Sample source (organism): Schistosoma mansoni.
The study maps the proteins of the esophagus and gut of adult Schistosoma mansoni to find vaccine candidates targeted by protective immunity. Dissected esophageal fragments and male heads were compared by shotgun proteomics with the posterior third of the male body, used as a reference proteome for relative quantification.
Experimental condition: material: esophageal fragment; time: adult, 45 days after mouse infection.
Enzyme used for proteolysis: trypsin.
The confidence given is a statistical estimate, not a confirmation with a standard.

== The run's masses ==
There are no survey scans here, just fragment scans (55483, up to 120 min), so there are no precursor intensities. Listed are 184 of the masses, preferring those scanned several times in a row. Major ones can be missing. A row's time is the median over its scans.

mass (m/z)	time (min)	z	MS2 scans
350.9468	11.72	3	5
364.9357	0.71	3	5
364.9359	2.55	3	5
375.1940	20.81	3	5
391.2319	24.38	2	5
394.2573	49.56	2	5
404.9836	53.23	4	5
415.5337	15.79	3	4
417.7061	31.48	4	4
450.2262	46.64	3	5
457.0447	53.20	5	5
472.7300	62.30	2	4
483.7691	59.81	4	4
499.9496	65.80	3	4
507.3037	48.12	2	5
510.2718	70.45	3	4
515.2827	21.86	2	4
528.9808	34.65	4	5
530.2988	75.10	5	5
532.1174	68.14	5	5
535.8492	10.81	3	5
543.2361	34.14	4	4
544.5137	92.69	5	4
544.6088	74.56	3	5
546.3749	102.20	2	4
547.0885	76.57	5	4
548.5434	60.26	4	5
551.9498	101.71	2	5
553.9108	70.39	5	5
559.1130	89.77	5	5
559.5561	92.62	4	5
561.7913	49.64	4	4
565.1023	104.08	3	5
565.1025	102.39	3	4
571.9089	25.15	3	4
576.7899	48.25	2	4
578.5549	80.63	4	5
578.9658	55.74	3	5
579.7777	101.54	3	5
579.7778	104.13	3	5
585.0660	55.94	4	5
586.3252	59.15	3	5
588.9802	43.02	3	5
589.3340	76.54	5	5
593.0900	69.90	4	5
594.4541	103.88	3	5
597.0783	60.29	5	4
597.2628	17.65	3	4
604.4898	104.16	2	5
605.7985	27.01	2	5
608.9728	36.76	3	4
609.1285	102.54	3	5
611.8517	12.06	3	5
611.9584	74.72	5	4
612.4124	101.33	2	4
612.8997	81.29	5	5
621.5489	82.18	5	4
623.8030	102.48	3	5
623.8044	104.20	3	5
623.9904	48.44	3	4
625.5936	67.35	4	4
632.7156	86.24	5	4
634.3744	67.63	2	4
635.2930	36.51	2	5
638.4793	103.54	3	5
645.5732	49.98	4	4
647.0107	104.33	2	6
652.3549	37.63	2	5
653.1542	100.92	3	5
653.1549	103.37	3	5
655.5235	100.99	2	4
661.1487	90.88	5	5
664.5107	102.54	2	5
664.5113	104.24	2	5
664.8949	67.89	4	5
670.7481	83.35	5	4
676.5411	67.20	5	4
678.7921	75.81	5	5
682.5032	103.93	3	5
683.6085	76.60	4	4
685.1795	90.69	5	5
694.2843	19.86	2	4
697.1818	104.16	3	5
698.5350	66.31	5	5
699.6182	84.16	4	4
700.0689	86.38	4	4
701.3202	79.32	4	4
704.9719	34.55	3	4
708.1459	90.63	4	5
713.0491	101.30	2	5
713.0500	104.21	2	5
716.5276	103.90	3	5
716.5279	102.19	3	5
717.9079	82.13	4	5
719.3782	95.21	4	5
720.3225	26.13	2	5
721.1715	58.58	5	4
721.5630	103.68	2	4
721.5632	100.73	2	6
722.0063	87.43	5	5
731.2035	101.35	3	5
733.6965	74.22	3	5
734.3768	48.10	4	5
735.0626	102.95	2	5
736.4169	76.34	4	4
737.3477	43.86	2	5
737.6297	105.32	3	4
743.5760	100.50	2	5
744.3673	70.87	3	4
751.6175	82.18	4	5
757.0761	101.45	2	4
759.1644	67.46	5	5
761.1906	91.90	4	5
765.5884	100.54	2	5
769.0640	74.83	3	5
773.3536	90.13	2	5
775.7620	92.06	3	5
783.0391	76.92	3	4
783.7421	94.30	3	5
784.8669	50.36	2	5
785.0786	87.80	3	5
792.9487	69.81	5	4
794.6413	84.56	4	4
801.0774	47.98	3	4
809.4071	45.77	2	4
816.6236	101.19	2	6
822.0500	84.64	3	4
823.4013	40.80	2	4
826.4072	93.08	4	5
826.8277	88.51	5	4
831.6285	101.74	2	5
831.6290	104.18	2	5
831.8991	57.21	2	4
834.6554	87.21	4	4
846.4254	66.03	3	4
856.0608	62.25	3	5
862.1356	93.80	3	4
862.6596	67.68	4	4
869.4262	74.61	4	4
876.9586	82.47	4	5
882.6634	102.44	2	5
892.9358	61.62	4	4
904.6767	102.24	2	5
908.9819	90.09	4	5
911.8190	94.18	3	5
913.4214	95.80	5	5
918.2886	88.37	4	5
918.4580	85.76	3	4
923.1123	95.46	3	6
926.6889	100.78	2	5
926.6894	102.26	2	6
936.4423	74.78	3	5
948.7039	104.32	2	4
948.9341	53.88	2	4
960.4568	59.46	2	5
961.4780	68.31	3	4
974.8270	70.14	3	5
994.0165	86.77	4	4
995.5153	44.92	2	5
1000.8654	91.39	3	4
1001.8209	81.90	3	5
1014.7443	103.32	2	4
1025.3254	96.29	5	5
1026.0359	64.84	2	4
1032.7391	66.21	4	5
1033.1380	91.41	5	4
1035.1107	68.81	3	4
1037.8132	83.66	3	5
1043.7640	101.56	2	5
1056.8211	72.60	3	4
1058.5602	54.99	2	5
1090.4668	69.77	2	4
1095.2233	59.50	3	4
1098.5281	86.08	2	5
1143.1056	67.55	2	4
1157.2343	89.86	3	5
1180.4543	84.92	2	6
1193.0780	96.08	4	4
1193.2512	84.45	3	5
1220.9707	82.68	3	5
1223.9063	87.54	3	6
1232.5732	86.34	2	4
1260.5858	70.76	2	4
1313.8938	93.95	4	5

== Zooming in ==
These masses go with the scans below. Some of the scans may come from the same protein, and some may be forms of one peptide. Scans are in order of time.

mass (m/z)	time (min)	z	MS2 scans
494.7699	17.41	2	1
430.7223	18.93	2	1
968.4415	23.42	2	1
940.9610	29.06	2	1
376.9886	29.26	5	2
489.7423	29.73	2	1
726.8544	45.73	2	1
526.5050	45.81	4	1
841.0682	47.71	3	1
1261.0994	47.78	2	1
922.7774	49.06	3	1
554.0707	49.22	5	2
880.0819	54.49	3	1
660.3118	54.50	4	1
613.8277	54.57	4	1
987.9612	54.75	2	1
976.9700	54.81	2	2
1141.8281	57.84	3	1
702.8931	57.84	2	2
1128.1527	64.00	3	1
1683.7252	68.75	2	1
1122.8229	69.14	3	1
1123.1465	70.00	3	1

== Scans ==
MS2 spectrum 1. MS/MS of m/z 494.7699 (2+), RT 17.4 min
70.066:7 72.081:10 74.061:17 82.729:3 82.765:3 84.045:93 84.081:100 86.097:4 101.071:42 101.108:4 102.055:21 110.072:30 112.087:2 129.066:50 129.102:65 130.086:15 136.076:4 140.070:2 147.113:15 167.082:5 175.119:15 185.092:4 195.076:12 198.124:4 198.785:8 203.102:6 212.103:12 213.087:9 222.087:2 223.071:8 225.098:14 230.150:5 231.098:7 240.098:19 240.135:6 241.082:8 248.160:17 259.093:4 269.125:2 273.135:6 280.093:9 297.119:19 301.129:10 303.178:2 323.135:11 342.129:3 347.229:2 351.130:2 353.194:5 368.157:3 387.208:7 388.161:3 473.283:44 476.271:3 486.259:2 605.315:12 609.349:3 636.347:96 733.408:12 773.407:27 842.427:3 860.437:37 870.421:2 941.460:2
Sequence: KSHYGIQR
Posterior probability: 99%
Other contenders: none
Ions assigned: 84.081 is immonium K-NH3, 636.347 is y5, 84.045 is immonium Q-NH3, 473.283 is y4, 101.071 is immonium Q, 860.437 is y7, 110.072 is immonium H, 773.407 is y6, 175.119 is y1, 387.208 is y6++, 353.194 is b3, 101.108 is a1, 198.124 is b2-H2O, 86.097 is immonium L/I, 136.076 is immonium Y, 388.161 is internal-SHY, 842.427 is y7-H2O, 303.178 is y2, 112.087 is immonium R-NH3, 486.259 is p-NH3++

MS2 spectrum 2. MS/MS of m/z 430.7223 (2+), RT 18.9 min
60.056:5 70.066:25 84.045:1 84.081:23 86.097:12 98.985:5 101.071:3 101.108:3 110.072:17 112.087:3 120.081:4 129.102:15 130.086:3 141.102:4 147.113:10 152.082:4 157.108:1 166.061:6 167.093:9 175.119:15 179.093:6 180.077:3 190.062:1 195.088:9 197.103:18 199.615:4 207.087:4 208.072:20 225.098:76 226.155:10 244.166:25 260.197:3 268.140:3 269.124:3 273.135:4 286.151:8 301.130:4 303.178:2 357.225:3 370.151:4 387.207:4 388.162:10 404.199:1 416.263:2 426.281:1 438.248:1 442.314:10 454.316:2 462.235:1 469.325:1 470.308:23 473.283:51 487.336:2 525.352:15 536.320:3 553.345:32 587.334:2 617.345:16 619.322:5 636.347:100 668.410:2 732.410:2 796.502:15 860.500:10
Relative to scan 1, this peptide measures about 128.10 Da lighter. Recurring here: that scan's y1, y2, y4, y5 and y6++. Moved by the same mass: that scan's b3 to 225.098 (b2 here).
Sequence: SHYGIQR
Posterior probability: 99%
Other contenders: none
Ions assigned: 636.347 is y5, 225.098 is b2, 473.283 is y4, 197.103 is a2, 110.072 is immonium H, 175.119 is y1, 86.097 is immonium L/I, 388.162 is b3, 286.151 is y2-NH3, 619.322 is y5-NH3, 207.087 is b2-H2O, 387.207 is y6++, 370.151 is b3-H2O, 301.130 is internal-HY, 273.135 is internal-HY-CO, 112.087 is immonium R-NH3, 101.071 is immonium Q, 416.263 is y3, 303.178 is y2, 157.108 is y1-H2O, 84.045 is immonium Q-NH3, 462.235 is internal-YGIQ

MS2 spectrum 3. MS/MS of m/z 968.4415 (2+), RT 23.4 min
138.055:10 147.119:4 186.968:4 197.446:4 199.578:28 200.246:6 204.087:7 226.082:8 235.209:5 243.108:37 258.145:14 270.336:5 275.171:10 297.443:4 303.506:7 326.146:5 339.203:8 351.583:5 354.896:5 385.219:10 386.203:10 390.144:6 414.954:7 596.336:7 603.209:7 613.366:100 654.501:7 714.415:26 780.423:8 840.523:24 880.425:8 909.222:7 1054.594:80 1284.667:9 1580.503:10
Sequence: NQM[+15.9949]M[+15.9949]DTEPDKTPLQQK
Posterior probability: 90%
Other contenders: none
Ions assigned: 613.366 is y5, 1054.594 is y9, 243.108 is b2, 714.415 is y6, 258.145 is y2-NH3, 385.219 is y3-H2O, 386.203 is y3-NH3, 275.171 is y2, 1284.667 is y11, 226.082 is b2-NH3, 339.203 is internal-PLQ, 596.336 is y5-NH3, 390.144 is b3, 326.146 is b3-CH4SO

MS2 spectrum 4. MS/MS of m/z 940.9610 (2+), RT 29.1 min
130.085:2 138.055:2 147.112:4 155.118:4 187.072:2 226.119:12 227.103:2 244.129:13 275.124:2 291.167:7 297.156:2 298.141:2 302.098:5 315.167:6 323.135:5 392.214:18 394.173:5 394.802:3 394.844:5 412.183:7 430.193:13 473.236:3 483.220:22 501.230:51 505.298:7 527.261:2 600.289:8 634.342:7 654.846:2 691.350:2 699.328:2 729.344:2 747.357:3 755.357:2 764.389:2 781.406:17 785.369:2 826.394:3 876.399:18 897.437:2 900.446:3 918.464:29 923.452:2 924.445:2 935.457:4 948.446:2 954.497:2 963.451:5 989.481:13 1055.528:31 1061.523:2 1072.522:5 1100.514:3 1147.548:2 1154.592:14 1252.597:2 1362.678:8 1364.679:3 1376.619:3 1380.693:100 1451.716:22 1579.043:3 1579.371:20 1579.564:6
Sequence: ADDKAPEVHHFEITGSK
Posterior probability: 99%
Other contenders: none
Ions assigned: 1380.693 is y12, 501.230 is b5, 1055.528 is y9, 918.464 is y8, 483.220 is b5-H2O, 1451.716 is y13, 392.214 is y4, 781.406 is y7, 1154.592 is y10, 244.129 is internal-DK, 430.193 is b4, 600.289 is internal-PEVHH, 1362.678 is y12-H2O, 505.298 is y5, 412.183 is b4-H2O, 634.342 is y6, 291.167 is y3, 315.167 is internal-DKA, 1072.522 is a10, 302.098 is b3, 963.451 is b9, 147.112 is y1, 935.457 is a9, 747.357 is internal-PEVHHF, 826.394 is b8, 473.236 is a5, 1100.514 is b10, 900.446 is y8-H2O, 1376.619 is b12, 527.261 is internal-HFEI, 187.072 is b2, 130.085 is y1-NH3, 227.103 is internal-PE, 275.124 is internal-HH, 764.389 is y7-NH3, 298.141 is internal-APE

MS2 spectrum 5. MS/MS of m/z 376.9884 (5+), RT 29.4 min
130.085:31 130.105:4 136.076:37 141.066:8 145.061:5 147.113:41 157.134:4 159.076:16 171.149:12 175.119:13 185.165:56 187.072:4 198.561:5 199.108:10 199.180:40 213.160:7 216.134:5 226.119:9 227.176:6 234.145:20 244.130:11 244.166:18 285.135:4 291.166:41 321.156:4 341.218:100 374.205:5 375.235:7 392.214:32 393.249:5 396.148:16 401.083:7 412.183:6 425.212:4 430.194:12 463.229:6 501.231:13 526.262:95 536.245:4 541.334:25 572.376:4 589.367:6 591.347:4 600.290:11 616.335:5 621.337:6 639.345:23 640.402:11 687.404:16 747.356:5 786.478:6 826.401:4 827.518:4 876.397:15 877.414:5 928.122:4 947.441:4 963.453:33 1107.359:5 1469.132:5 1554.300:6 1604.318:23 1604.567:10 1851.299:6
The same neutral mass as scan 4, in a different charge state and at about the same time. Shared peaks include scan 4's b2, b4, b5, b8, b9, y1, y3 and y4.
Sequence: ADDKAPEVHHFEITGSK
Posterior probability: 99%
Other contenders: none
Ions assigned: 147.113 is y1, 291.166 is y3, 963.453 is b9, 392.214 is y4, 130.085 is y1-NH3, 234.145 is y2, 159.076 is a2, 501.231 is b5, 430.194 is b4, 600.290 is internal-PEVHH, 463.229 is internal-PEVH, 412.183 is b4-H2O, 216.134 is y2-H2O, 747.356 is internal-PEVHHF, 616.335 is y6-H2O, 374.205 is y4-H2O, 826.401 is b8, 187.072 is b2

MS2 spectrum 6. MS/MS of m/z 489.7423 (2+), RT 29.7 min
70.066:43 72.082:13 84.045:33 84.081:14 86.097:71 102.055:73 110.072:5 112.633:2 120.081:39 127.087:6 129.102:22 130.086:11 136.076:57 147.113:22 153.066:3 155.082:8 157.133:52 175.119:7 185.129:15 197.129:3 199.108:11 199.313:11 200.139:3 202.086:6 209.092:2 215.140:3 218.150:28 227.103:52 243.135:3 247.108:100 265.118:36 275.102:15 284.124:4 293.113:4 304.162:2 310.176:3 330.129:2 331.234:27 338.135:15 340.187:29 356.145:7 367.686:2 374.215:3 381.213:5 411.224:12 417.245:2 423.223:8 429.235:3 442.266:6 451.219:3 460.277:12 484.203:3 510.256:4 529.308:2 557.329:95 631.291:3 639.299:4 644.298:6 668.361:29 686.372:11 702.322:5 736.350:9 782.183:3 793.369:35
Sequence: EYEPEIAK
Posterior probability: 99%
Other contenders: none
Ions assigned: 557.329 is y5, 102.055 is a1, 86.097 is immonium L/I, 136.076 is immonium Y, 227.103 is internal-EP, 157.133 is internal-IA-CO, 70.066 is immonium P, 265.118 is a2, 84.045 is immonium E-H2O, 340.187 is internal-PEI, 668.361 is y6-H2O, 218.150 is y2, 331.234 is y3, 147.113 is y1, 129.102 is y1-H2O, 338.135 is internal-EPE-H2O, 275.102 is b2-H2O, 185.129 is internal-IA, 84.081 is immonium K-NH3, 460.277 is y4, 411.224 is internal-PEIA, 686.372 is y6, 199.108 is internal-EP-CO, 130.086 is y1-NH3, 356.145 is internal-EPE, 442.266 is y4-H2O, 293.113 is b2, 243.135 is internal-EI, 200.139 is y2-H2O, 215.140 is internal-EI-CO, 209.092 is internal-EP-H2O

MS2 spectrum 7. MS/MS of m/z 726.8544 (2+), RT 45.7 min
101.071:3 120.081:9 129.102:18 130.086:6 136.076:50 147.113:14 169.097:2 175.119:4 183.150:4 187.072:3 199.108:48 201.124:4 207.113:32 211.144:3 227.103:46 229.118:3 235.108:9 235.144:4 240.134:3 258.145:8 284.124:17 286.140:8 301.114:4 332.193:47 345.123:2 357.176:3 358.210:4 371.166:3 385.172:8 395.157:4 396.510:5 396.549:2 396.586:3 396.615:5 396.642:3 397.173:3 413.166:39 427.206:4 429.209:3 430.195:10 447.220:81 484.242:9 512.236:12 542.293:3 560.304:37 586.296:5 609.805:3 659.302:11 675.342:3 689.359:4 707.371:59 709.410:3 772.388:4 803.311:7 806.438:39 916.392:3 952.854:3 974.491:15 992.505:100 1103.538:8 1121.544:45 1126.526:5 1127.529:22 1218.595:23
Sequence: YAPEGEVFLN[+0.9840]GQK
Posterior probability: 99%
Other contenders: none
Ions assigned: 992.505 is y9, 447.220 is y4, 707.371 is y6, 136.076 is immonium Y, 199.108 is internal-PE-CO, 332.193 is y3, 227.103 is internal-PE, 1121.544 is y10, 806.438 is y7, 413.166 is internal-PEGE, 560.304 is y5, 207.113 is a2, 1218.595 is y11, 129.102 is y1-H2O, 284.124 is internal-PEG, 974.491 is y9-H2O, 147.113 is y1, 512.236 is internal-PEGEV, 659.302 is internal-PEGEVF, 430.195 is y4-NH3, 235.108 is b2, 120.081 is immonium F, 286.140 is internal-GEV, 1103.538 is y10-H2O, 258.145 is y2-NH3, 130.086 is y1-NH3, 201.124 is internal-EV-CO, 301.114 is internal-N[+0.9840]GQ, 229.118 is internal-EV, 101.071 is immonium Q, 609.805 is y11++, 429.209 is y4-H2O, 187.072 is internal-EG, 169.097 is internal-AP

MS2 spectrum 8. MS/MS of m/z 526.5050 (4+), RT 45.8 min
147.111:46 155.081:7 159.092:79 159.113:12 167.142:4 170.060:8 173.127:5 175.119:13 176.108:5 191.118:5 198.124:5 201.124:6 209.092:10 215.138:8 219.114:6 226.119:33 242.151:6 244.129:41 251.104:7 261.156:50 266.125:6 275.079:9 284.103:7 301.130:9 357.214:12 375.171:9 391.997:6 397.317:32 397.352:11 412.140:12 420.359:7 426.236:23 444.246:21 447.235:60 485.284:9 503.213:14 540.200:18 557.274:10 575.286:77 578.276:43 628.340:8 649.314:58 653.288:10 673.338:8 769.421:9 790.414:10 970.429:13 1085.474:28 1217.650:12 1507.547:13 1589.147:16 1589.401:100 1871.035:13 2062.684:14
Sequence: KDLSMVC[+57.0215]NHQIQAMWNK
Posterior probability: 99%
Other contenders: none
Ions assigned: 159.092 is immonium W, 575.286 is b5, 447.235 is y3, 649.314 is y5, 261.156 is y2, 147.111 is y1, 578.276 is y4, 244.129 is b2, 226.119 is b2-H2O, 426.236 is b4-H2O, 444.246 is b4, 540.200 is internal-C[+57.0215]NHQ, 970.429 is b16-NH3++, 357.214 is b3, 412.140 is internal-C[+57.0215]NH, 557.274 is b5-H2O, 301.130 is internal-WN, 275.079 is internal-C[+57.0215]N, 201.124 is internal-LS, 266.125 is internal-HQ, 242.151 is internal-QI, 173.127 is internal-LS-CO

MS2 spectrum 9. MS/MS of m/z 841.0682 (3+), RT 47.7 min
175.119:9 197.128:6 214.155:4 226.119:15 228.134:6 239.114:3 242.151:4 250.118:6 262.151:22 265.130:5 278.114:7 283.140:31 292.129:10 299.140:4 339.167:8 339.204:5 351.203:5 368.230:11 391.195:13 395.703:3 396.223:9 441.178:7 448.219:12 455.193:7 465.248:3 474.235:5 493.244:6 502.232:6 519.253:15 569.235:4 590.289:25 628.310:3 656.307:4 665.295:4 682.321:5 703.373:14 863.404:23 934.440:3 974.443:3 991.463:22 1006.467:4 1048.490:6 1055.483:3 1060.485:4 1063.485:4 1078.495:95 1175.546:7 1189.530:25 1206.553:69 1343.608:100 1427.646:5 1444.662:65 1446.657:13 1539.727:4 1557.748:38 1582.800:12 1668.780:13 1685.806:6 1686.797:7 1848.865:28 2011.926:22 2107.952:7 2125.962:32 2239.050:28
Sequence: GPQLNYYQLTHQSQC[+57.0215]LAQESR
Posterior probability: 99%
Other contenders: none
Ions assigned: 1343.608 is y11, 1078.495 is y9, 1206.553 is y10, 1444.662 is y12, 1557.748 is y13, 2125.962 is y17, 283.140 is b3, 2239.050 is y18, 1848.865 is y15, 1189.530 is y10-NH3, 590.289 is y5, 863.404 is y7, 262.151 is y2, 2011.926 is y16, 991.463 is y8, 519.253 is y4, 226.119 is internal-PQ, 703.373 is y6, 1668.780 is y14-NH3, 391.195 is y3, 368.230 is a4, 292.129 is internal-YQ, 396.223 is b4, 175.119 is y1, 1686.797 is y14 isotope, 441.178 is internal-NYY, 278.114 is internal-NY, 2107.952 is y17-H2O, 455.193 is internal-YYQ, 1175.546 is y19-NH3++, 1685.806 is y14, 250.118 is internal-NY-CO, 228.134 is internal-LN, 493.244 is b5-NH3, 1427.646 is y12-NH3, 265.130 is b3-H2O, 339.204 is internal-PQL, 242.151 is internal-QL, 656.307 is b6-NH3, 214.155 is internal-QL-CO, 569.235 is internal-NYYQ, 1006.467 is y16++, 1539.727 is y13-H2O, 1063.485 is y17++, 1060.485 is y9-H2O, 974.443 is y8-NH3, 239.114 is internal-TH

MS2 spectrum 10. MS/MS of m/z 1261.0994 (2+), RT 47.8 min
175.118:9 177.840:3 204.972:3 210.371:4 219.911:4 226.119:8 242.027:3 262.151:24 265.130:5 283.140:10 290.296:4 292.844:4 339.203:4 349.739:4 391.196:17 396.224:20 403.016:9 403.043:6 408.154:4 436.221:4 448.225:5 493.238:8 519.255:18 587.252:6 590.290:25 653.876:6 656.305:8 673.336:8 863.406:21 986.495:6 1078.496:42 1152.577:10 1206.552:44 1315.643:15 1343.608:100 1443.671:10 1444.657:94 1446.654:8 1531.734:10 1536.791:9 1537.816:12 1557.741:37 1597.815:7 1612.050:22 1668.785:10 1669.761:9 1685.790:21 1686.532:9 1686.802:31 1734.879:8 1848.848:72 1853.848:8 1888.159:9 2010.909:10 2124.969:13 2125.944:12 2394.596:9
Same neutral mass as scan 9, in a different charge state and at about the same time. The peaks in common include scan 9's y9, y10, y11, y12, y13, y14, y15 and y17.
Sequence: GPQLNYYQLTHQSQC[+57.0215]LAQESR
Posterior probability: 99%
Other contenders: none
Ions assigned: 1343.608 is y11, 1444.657 is y12, 1848.848 is y15, 1206.552 is y10, 1078.496 is y9, 1557.741 is y13, 1686.802 is y14 isotope, 590.290 is y5, 262.151 is y2, 863.406 is y7, 1685.790 is y14, 396.224 is b4, 519.255 is y4, 391.196 is y3, 1315.643 is b11, 2125.944 is y17, 283.140 is b3, 1668.785 is y14-NH3, 175.118 is y1, 493.238 is b5-NH3, 656.305 is b6-NH3, 673.336 is b6, 226.119 is internal-PQ, 265.130 is b3-H2O, 339.203 is internal-PQL

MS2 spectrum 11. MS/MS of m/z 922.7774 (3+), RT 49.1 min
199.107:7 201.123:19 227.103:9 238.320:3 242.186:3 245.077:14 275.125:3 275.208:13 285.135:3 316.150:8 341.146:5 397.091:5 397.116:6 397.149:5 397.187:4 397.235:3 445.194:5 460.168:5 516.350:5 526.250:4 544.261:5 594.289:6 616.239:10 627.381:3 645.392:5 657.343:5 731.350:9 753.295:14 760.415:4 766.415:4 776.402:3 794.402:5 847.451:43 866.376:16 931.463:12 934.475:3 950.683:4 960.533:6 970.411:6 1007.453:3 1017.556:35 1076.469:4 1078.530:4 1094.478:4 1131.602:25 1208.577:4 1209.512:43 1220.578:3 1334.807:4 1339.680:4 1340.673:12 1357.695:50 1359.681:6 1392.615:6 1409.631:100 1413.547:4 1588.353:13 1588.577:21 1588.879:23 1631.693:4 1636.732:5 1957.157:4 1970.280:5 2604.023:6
Sequence: TVDEVLHHFESDPENGLSDEQIKK
Posterior probability: 99%
Other contenders: none
Ions assigned: 1409.631 is b12, 1357.695 is y12, 847.451 is y7, 1017.556 is y9, 1131.602 is y10, 201.123 is b2, 866.376 is b15-H2O++, 245.077 is internal-DE, 275.208 is y2, 1340.673 is y12-NH3, 931.463 is b8, 227.103 is internal-PE, 316.150 is b3, 199.107 is internal-PE-CO, 960.533 is y8, 460.168 is internal-SDEQ, 645.392 is y5, 794.402 is b7, 445.194 is b4, 544.261 is b5, 341.146 is internal-PEN, 516.350 is y4, 657.343 is b6, 526.250 is b5-H2O, 760.415 is y6, 1339.680 is y12-H2O, 1078.530 is b9, 242.186 is internal-IK, 275.125 is internal-HH, 627.381 is y5-H2O, 285.135 is internal-HF

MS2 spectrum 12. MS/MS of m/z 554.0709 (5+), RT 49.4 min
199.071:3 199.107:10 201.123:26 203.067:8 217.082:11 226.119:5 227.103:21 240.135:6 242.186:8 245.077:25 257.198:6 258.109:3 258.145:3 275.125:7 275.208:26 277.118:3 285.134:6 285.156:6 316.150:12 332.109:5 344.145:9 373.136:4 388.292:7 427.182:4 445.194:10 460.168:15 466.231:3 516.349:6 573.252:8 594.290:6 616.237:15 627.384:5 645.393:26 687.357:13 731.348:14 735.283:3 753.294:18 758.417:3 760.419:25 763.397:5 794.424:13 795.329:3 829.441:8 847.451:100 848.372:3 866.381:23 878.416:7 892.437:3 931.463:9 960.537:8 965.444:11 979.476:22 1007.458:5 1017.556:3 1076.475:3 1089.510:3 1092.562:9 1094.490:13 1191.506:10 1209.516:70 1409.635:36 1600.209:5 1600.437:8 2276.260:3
Same neutral mass as scan 11, in a different charge state and at about the same time. Shared peaks include scan 11's b12, y2, y4, y5, y6, y7, y8 and y9.
Sequence: TVDEVLHHFESDPENGLSDEQIKK
Posterior probability: 99%
Other contenders: none
Ions assigned: 847.451 is y7, 1409.635 is b12, 201.123 is b2, 275.208 is y2, 645.393 is y5, 760.419 is y6, 245.077 is internal-DE, 866.381 is b15-H2O++, 227.103 is internal-PE, 460.168 is internal-SDEQ, 316.150 is b3, 217.082 is internal-ES, 199.107 is internal-PE-CO, 445.194 is b4, 931.463 is b8, 344.145 is internal-VDE, 829.441 is y7-H2O, 203.067 is internal-SD, 960.537 is y8, 242.186 is internal-IK, 275.125 is internal-HH, 388.292 is y3, 240.135 is internal-GLS-H2O, 516.349 is y4, 285.134 is internal-HF, 257.198 is y2-H2O, 285.156 is internal-NGL, 627.384 is y5-H2O, 332.109 is internal-ESD, 427.182 is b4-H2O, 373.136 is internal-DEQ, 1017.556 is y9, 258.109 is internal-EQ, 258.145 is internal-GLS, 199.071 is internal-ES-H2O, 466.231 is b8++, 277.118 is internal-FE

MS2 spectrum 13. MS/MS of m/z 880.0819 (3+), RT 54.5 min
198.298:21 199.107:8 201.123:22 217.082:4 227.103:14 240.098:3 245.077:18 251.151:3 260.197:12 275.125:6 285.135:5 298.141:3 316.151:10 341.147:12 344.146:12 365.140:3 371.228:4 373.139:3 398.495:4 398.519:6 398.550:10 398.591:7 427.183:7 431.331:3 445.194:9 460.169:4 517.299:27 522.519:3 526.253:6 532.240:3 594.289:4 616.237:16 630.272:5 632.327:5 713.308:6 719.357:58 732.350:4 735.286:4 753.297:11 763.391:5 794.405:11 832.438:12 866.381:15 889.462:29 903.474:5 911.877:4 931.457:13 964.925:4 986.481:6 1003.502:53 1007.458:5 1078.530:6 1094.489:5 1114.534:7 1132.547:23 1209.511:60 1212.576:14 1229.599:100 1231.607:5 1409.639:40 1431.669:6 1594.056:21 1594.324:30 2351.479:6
Against scan 11, this peptide measures about 128.09 Da lighter. The peaks in common include that scan's b2, b3, b4, b7, b8, b9 and b12. Shifted by that mass: that scan's y5 to 517.299 (y4 here), y6 to 632.327 (y5 here), y7 to 719.357 (y6 here), y8 to 832.438 (y7 here), y9 to 889.462 (y8 here).
Sequence: TVDEVLHHFESDPENGLSDEQIK
Posterior probability: 99%
Other contenders: none
Ions assigned: 1229.599 is y11, 719.357 is y6, 1003.502 is y9, 1409.639 is b12, 889.462 is y8, 517.299 is y4, 1132.547 is y10, 201.123 is b2, 245.077 is internal-DE, 866.381 is b15-H2O++, 1212.576 is y11-NH3, 227.103 is internal-PE, 931.457 is b8, 341.147 is internal-PEN, 832.438 is y7, 260.197 is y2, 344.146 is internal-VDE, 794.405 is b7, 316.151 is b3, 445.194 is b4, 199.107 is internal-PE-CO, 1114.534 is y10-H2O, 427.183 is b4-H2O, 986.481 is y9-NH3, 275.125 is internal-HH, 1078.530 is b9, 1431.669 is y13, 526.253 is b5-H2O, 903.474 is a8, 285.135 is internal-HF, 632.327 is y5, 460.169 is internal-SDEQ, 371.228 is y3-NH3, 217.082 is internal-ES, 251.151 is internal-LH, 298.141 is b3-H2O

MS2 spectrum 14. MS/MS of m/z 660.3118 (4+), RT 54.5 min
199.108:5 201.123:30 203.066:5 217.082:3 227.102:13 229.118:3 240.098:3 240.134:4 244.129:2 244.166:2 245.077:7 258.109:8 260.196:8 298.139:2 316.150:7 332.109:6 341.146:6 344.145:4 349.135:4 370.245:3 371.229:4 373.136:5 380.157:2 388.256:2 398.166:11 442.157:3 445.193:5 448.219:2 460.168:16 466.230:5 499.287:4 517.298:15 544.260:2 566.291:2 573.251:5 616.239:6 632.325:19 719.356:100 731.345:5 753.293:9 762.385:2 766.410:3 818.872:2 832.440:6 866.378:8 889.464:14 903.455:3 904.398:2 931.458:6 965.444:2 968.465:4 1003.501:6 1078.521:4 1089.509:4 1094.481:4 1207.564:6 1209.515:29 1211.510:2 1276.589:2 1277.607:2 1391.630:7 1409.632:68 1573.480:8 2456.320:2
Same neutral mass as scan 13, at another charge and at about the same time. Shared peaks include that scan's b12, y2, y4, y5, y6, y7, y8 and y9.
Sequence: TVDEVLHHFESDPENGLSDEQIK
Posterior probability: 99%
Other contenders: none
Ions assigned: 719.356 is y6, 1409.632 is b12, 201.123 is b2, 632.325 is y5, 460.168 is internal-SDEQ, 517.298 is y4, 889.464 is y8, 227.102 is internal-PE, 398.166 is internal-PENG, 260.196 is y2, 866.378 is b15-H2O++, 258.109 is internal-EQ, 245.077 is internal-DE, 316.150 is b3, 1391.630 is b12-H2O, 931.458 is b8, 1003.501 is y9, 332.109 is internal-ESD, 1207.564 is b10, 341.146 is internal-PEN, 832.440 is y7, 199.108 is internal-PE-CO, 373.136 is internal-DEQ, 445.193 is b4, 203.066 is internal-SD, 466.230 is b8++, 371.229 is y3-NH3, 1078.521 is b9, 344.145 is internal-VDE, 499.287 is y4-H2O, 370.245 is y3-H2O, 240.098 is internal-EQ-H2O, 217.082 is internal-ES, 229.118 is internal-EV, 544.260 is b5, 388.256 is y3, 1276.589 is b11-H2O, 298.139 is b3-H2O

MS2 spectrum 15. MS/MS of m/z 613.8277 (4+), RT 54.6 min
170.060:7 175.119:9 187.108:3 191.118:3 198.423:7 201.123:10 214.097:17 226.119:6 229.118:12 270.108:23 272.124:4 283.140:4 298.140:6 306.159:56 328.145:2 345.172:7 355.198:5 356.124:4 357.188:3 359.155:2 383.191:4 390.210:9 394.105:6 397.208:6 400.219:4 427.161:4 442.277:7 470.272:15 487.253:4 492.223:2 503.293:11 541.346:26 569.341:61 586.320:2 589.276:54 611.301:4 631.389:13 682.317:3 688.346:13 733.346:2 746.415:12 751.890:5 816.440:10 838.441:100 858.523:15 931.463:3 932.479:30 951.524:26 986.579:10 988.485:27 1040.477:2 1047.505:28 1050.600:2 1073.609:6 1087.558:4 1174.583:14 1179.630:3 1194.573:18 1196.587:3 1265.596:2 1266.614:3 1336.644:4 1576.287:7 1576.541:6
Sequence: ARELVPGDIVEVSVGDKVPADMR
Posterior probability: 99%
Other contenders: none
Ions assigned: 838.441 is b8, 569.341 is b5, 306.159 is y2, 589.276 is y5, 988.485 is y9, 951.524 is b9, 541.346 is a5, 270.108 is internal-PGD, 470.272 is b4, 1174.583 is y11, 688.346 is y6, 229.118 is internal-DI, 201.123 is internal-DI-CO, 816.440 is y7, 175.119 is y1, 442.277 is a4, 383.191 is internal-PGDI, 611.301 is internal-PGDIVE, 1087.558 is y10, 400.219 is internal-VGDK, 272.124 is internal-VGD, 357.188 is b3, 187.108 is internal-VS, 931.463 is y8, 1179.630 is b11, 1050.600 is b10, 492.223 is y4, 359.155 is internal-SVGD

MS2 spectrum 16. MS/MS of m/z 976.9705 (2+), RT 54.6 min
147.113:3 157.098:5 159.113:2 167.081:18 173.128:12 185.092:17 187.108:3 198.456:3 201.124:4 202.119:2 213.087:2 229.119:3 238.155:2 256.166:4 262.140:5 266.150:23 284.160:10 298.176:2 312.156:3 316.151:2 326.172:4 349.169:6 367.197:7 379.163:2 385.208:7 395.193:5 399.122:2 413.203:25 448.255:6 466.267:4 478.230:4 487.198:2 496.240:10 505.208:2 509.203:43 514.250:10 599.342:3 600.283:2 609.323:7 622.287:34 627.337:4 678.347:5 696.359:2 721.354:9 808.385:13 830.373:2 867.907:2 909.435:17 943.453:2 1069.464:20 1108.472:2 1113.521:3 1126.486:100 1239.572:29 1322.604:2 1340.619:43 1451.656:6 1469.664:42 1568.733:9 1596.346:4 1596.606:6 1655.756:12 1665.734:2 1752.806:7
Sequence: SLPSVETLGC[+57.0215]TSVIC[+57.0215]SDK
Posterior probability: 99%
Other contenders: none
Ions assigned: 1126.486 is y10, 1340.619 is y12, 509.203 is y4, 1469.664 is y13, 622.287 is y5, 1239.572 is y11, 413.203 is internal-PSVE, 266.150 is internal-PSV-H2O, 1069.464 is y9, 167.081 is internal-PS-H2O, 909.435 is y8, 185.092 is internal-PS, 808.385 is y7, 173.128 is a2, 1655.756 is y15, 284.160 is internal-PSV, 514.250 is internal-PSVET, 721.354 is y6, 1568.733 is y14, 385.208 is b4, 1752.806 is y16, 367.197 is b4-H2O, 349.169 is y3, 1451.656 is y13-H2O, 157.098 is internal-PS-CO, 262.140 is y2, 201.124 is b2, 466.267 is b5-H2O, 627.337 is internal-PSVETL, 229.119 is internal-VE, 147.113 is y1, 187.108 is internal-SV, 298.176 is b3, 867.907 is y16-H2O++, 696.359 is b7-H2O, 1322.604 is y12-H2O, 316.151 is internal-SVE, 1108.472 is y10-H2O, 159.113 is internal-SV-CO

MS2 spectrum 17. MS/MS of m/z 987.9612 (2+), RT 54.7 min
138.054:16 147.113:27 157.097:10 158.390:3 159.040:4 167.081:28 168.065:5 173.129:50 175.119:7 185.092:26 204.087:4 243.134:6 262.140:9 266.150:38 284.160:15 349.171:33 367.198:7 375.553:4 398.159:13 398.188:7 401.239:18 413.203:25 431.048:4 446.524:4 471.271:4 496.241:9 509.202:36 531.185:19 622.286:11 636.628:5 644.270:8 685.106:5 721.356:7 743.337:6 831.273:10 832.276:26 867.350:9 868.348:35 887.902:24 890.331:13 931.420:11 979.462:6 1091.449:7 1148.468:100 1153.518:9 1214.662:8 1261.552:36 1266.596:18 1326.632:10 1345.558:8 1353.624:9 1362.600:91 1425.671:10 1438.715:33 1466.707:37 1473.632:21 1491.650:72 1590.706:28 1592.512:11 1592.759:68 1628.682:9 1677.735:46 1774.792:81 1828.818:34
Sequence: unknown

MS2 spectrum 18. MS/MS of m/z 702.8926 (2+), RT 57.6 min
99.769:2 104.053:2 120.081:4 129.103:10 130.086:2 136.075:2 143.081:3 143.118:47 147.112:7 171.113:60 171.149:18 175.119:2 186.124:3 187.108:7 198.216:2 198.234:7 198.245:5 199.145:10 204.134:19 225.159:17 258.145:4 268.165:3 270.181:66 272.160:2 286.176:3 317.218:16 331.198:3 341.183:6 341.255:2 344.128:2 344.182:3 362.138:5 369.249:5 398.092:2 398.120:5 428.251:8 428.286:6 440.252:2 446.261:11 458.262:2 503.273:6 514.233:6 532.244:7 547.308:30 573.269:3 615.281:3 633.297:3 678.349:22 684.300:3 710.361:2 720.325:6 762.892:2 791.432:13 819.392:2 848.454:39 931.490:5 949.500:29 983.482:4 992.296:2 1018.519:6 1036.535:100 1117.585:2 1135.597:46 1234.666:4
Sequence: GIVVSTGLMTEIGK
Posterior probability: 99%
Other contenders: none
Ions assigned: 1036.535 is y10, 270.181 is b3, 171.113 is b2, 143.118 is a2, 1135.597 is y11, 848.454 is y8, 547.308 is y5, 949.500 is y9, 678.349 is y6, 204.134 is y2, 171.149 is internal-VV-CO, 317.218 is y3, 791.432 is y7, 446.261 is y4, 129.103 is y1-H2O, 199.145 is internal-VV, 428.251 is y4-H2O, 147.112 is y1, 187.108 is y2-NH3, 1018.519 is y10-H2O, 362.138 is internal-MTE, 369.249 is b4, 931.490 is y9-H2O, 1234.666 is y12, 344.182 is internal-TEI, 286.176 is internal-VVS, 186.124 is y2-H2O, 268.165 is internal-VVS-H2O, 344.128 is internal-MTE-H2O, 1117.585 is y11-H2O, 130.086 is y1-NH3, 272.160 is internal-TGL, 341.255 is a4, 104.053 is immonium M

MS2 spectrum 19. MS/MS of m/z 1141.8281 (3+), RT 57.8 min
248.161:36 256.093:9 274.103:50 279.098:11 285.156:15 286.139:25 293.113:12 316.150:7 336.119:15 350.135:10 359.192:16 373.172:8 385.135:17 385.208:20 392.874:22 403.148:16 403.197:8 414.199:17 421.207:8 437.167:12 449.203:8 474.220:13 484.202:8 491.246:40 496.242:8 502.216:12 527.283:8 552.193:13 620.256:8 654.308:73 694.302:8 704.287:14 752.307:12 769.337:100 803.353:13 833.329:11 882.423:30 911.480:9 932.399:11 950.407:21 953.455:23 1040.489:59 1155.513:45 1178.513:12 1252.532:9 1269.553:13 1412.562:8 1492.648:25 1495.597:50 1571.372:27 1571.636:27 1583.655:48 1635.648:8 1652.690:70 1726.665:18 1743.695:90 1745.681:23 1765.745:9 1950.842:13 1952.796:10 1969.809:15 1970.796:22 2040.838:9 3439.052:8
Sequence: not identified

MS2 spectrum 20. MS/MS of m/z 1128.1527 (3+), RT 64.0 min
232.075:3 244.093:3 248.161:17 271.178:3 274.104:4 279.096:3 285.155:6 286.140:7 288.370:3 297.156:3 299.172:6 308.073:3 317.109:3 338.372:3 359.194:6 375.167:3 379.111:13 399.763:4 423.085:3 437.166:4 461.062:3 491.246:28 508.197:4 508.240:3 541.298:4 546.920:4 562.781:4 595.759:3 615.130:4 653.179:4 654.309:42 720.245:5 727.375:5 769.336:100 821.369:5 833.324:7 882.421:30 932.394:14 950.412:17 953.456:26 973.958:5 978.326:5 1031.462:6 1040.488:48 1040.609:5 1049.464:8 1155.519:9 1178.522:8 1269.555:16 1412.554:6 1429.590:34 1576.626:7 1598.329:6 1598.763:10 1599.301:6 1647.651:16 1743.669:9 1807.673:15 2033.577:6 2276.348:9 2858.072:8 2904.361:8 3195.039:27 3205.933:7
Sequence: VESGEYDGLVEVANIC[+57.0215]AM[+15.9949]C[+57.0215]NDSAIDYNETK
Posterior probability: 99%
Other contenders: none
Ions assigned: 769.336 is y6, 1040.488 is y9, 654.309 is y5, 1429.590 is y12, 882.421 is y7, 491.246 is y4, 953.456 is y8, 950.412 is b9, 248.161 is y2, 1269.555 is y11, 1647.651 is y14, 932.394 is b9-H2O, 379.111 is internal-C[+57.0215]AM[+15.9949], 1155.519 is y10, 1178.522 is b11, 286.140 is internal-DGL, 1576.626 is y13, 1412.554 is y12-NH3, 1031.462 is b10-H2O, 299.172 is internal-ANI, 285.155 is internal-VAN, 359.194 is y3-H2O, 274.104 is internal-ESG, 437.166 is internal-SGEY, 317.109 is internal-NDS, 279.096 is internal-YD, 232.075 is internal-C[+57.0215]A, 308.073 is internal-M[+15.9949]C[+57.0215], 244.093 is internal-NE

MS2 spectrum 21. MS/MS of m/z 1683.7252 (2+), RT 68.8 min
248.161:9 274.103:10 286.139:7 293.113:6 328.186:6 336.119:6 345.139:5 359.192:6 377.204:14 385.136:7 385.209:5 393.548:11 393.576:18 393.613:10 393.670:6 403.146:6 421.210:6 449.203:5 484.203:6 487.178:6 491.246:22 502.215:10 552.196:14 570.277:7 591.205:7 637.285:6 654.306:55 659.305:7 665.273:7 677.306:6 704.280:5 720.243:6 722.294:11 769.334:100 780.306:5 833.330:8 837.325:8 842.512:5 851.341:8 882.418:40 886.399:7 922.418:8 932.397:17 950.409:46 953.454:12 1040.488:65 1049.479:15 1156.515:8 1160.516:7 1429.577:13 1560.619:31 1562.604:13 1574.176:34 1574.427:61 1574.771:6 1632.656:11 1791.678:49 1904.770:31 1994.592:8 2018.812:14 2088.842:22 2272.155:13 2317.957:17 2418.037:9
Against scan 20, this peptide measures about 16.00 Da lighter. Recurring here: scan 20's y2, y4, y5, y6, y7, y8, y9 and y12. Shifted by that mass: scan 20's y13 to 1560.619.
Sequence: VESGEYDGLVEVANIC[+57.0215]AMC[+57.0215]NDSAIDYNETK
Posterior probability: 99%
Other contenders: none
Ions assigned: 769.334 is y6, 1040.488 is y9, 654.306 is y5, 1791.678 is y15, 950.409 is b9, 882.418 is y7, 1904.770 is y16, 1560.619 is y13, 491.246 is y4, 2317.957 is y20, 932.397 is b9-H2O, 1049.479 is b10, 377.204 is y3, 2018.812 is y17, 1429.577 is y12, 953.454 is y8, 502.215 is b5, 274.103 is internal-ESG, 248.161 is y2, 837.325 is b8, 922.418 is a9, 286.139 is internal-DGL, 665.273 is b6, 1160.516 is b11-H2O, 403.146 is internal-ESGE, 637.285 is y5-NH3, 328.186 is internal-VEV, 484.203 is b5-H2O, 359.192 is y3-H2O, 336.119 is internal-YDG, 293.113 is internal-EY, 780.306 is b7, 385.209 is internal-DGLV, 449.203 is internal-YDGL, 345.139 is internal-NET

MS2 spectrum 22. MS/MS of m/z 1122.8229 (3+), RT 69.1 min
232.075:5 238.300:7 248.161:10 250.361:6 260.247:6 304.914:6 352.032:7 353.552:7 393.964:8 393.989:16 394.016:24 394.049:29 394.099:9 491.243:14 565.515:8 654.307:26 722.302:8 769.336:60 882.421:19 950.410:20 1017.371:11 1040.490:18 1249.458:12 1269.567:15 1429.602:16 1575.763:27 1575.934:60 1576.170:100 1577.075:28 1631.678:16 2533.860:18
The same neutral mass as scan 21, at another charge and at about the same time. Recurring here: scan 21's b9, y2, y4, y5, y6, y7, y9 and y12.
Sequence: VESGEYDGLVEVANIC[+57.0215]AMC[+57.0215]NDSAIDYNETK
Posterior probability: 90%
Other contenders: none
Ions assigned: 769.336 is y6, 1575.763 is b15, 654.307 is y5, 950.410 is b9, 882.421 is y7, 1040.490 is y9, 1631.678 is y14, 1429.602 is y12, 1269.567 is y11, 491.243 is y4, 248.161 is y2

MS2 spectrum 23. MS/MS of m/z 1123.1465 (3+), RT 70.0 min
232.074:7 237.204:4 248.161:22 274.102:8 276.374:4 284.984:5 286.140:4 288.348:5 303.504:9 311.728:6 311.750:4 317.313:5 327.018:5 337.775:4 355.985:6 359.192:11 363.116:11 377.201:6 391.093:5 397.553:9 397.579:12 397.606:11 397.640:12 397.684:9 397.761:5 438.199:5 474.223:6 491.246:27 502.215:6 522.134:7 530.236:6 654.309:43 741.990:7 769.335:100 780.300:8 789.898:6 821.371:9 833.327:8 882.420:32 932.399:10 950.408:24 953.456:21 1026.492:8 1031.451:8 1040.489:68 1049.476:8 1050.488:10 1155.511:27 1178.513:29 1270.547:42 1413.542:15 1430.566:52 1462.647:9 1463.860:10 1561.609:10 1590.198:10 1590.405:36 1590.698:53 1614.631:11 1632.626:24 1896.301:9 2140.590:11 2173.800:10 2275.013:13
Against scan 22, this peptide measures about 0.97 Da heavier. Shared peaks include that scan's b9, y2, y4, y5, y6, y7 and y9. Moved by the same mass: scan 22's y11 to 1270.547, y12 to 1430.566, y14 to 1632.626.
Sequence: VESGEYDGLVEVANIC[+57.0215]AMC[+57.0215]N[+0.9840]DSAIDYNETK
Posterior probability: 99%
Other contenders: none
Ions assigned: 769.335 is y6, 1040.489 is y9, 1430.566 is y12, 654.309 is y5, 1270.547 is y11, 882.420 is y7, 1178.513 is b11, 1155.511 is y10, 491.246 is y4, 950.408 is b9, 1632.626 is y14, 248.161 is y2, 953.456 is y8, 1413.542 is y12-NH3, 359.192 is y3-H2O, 363.116 is internal-C[+57.0215]AM, 1614.631 is y14-H2O, 932.399 is b9-H2O, 1561.609 is y13, 1462.647 is b14, 780.300 is b7, 274.102 is internal-ESG, 1049.476 is b10, 1031.451 is b10-H2O, 522.134 is internal-MC[+57.0215]N[+0.9840]D, 232.074 is internal-C[+57.0215]A, 377.201 is y3, 502.215 is b5, 474.223 is y4-NH3, 391.093 is internal-C[+57.0215]N[+0.9840]D, 286.140 is internal-DGL

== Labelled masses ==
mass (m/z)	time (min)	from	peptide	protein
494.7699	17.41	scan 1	KSHYGIQR	Calcium-transporting ATPase (A0A5K4EN06)
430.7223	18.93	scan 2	SHYGIQR	Calcium-transporting ATPase (A0A5K4EN06)
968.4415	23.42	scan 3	NQM[+15.9949]M[+15.9949]DTEPDKTPLQQK	Calcium-transporting ATPase (A0A5K4EN06)
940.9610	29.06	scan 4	ADDKAPEVHHFEITGSK	Calcium-transporting ATPase (A0A5K4EN06)
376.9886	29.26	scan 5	ADDKAPEVHHFEITGSK	Calcium-transporting ATPase (A0A5K4EN06)
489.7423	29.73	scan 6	EYEPEIAK	Calcium-transporting ATPase (A0A5K4EN06)
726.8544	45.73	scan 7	YAPEGEVFLN[+0.9840]GQK	Calcium-transporting ATPase (A0A5K4EN06)
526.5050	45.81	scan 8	KDLSMVC[+57.0215]NHQIQAMWNK	Calcium-transporting ATPase (A0A5K4EN06)
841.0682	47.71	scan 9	GPQLNYYQLTHQSQC[+57.0215]LAQESR	a variant or close relative of Calcium-transporting ATPase (A0A5K4EN06)
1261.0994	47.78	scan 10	GPQLNYYQLTHQSQC[+57.0215]LAQESR	a variant or close relative of Calcium-transporting ATPase (A0A5K4EN06)
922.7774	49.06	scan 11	TVDEVLHHFESDPENGLSDEQIKK	Calcium-transporting ATPase (A0A5K4EN06)
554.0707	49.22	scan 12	TVDEVLHHFESDPENGLSDEQIKK	Calcium-transporting ATPase (A0A5K4EN06)
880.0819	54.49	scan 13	TVDEVLHHFESDPENGLSDEQIK	Calcium-transporting ATPase (A0A5K4EN06)
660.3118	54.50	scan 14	TVDEVLHHFESDPENGLSDEQIK	Calcium-transporting ATPase (A0A5K4EN06)
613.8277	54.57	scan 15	ARELVPGDIVEVSVGDKVPADMR	Calcium-transporting ATPase (A0A5K4EN06)
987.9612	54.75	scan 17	unassigned	-
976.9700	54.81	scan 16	SLPSVETLGC[+57.0215]TSVIC[+57.0215]SDK	Calcium-transporting ATPase (A0A5K4EN06)
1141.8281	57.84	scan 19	unassigned	-
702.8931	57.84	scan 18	GIVVSTGLMTEIGK	Calcium-transporting ATPase (A0A5K4EN06)
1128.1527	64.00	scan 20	VESGEYDGLVEVANIC[+57.0215]AM[+15.9949]C[+57.0215]NDSAIDYNETK	Calcium-transporting ATPase (A0A5K4EN06)
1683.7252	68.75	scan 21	VESGEYDGLVEVANIC[+57.0215]AMC[+57.0215]NDSAIDYNETK	Calcium-transporting ATPase (A0A5K4EN06)
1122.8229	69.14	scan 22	VESGEYDGLVEVANIC[+57.0215]AMC[+57.0215]NDSAIDYNETK	Calcium-transporting ATPase (A0A5K4EN06)
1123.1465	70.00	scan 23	VESGEYDGLVEVANIC[+57.0215]AMC[+57.0215]N[+0.9840]DSAIDYNETK	Calcium-transporting ATPase (A0A5K4EN06)

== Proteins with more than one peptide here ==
- Scans 1, 2, 3, 4, 5, 6, 7, 8, 9, 10, 11, 12, 13, 14, 15, 16, 18, 20, 21, 22 and 23: 14 peptides of Calcium-transporting ATPase (A0A5K4EN06) or of its close relatives.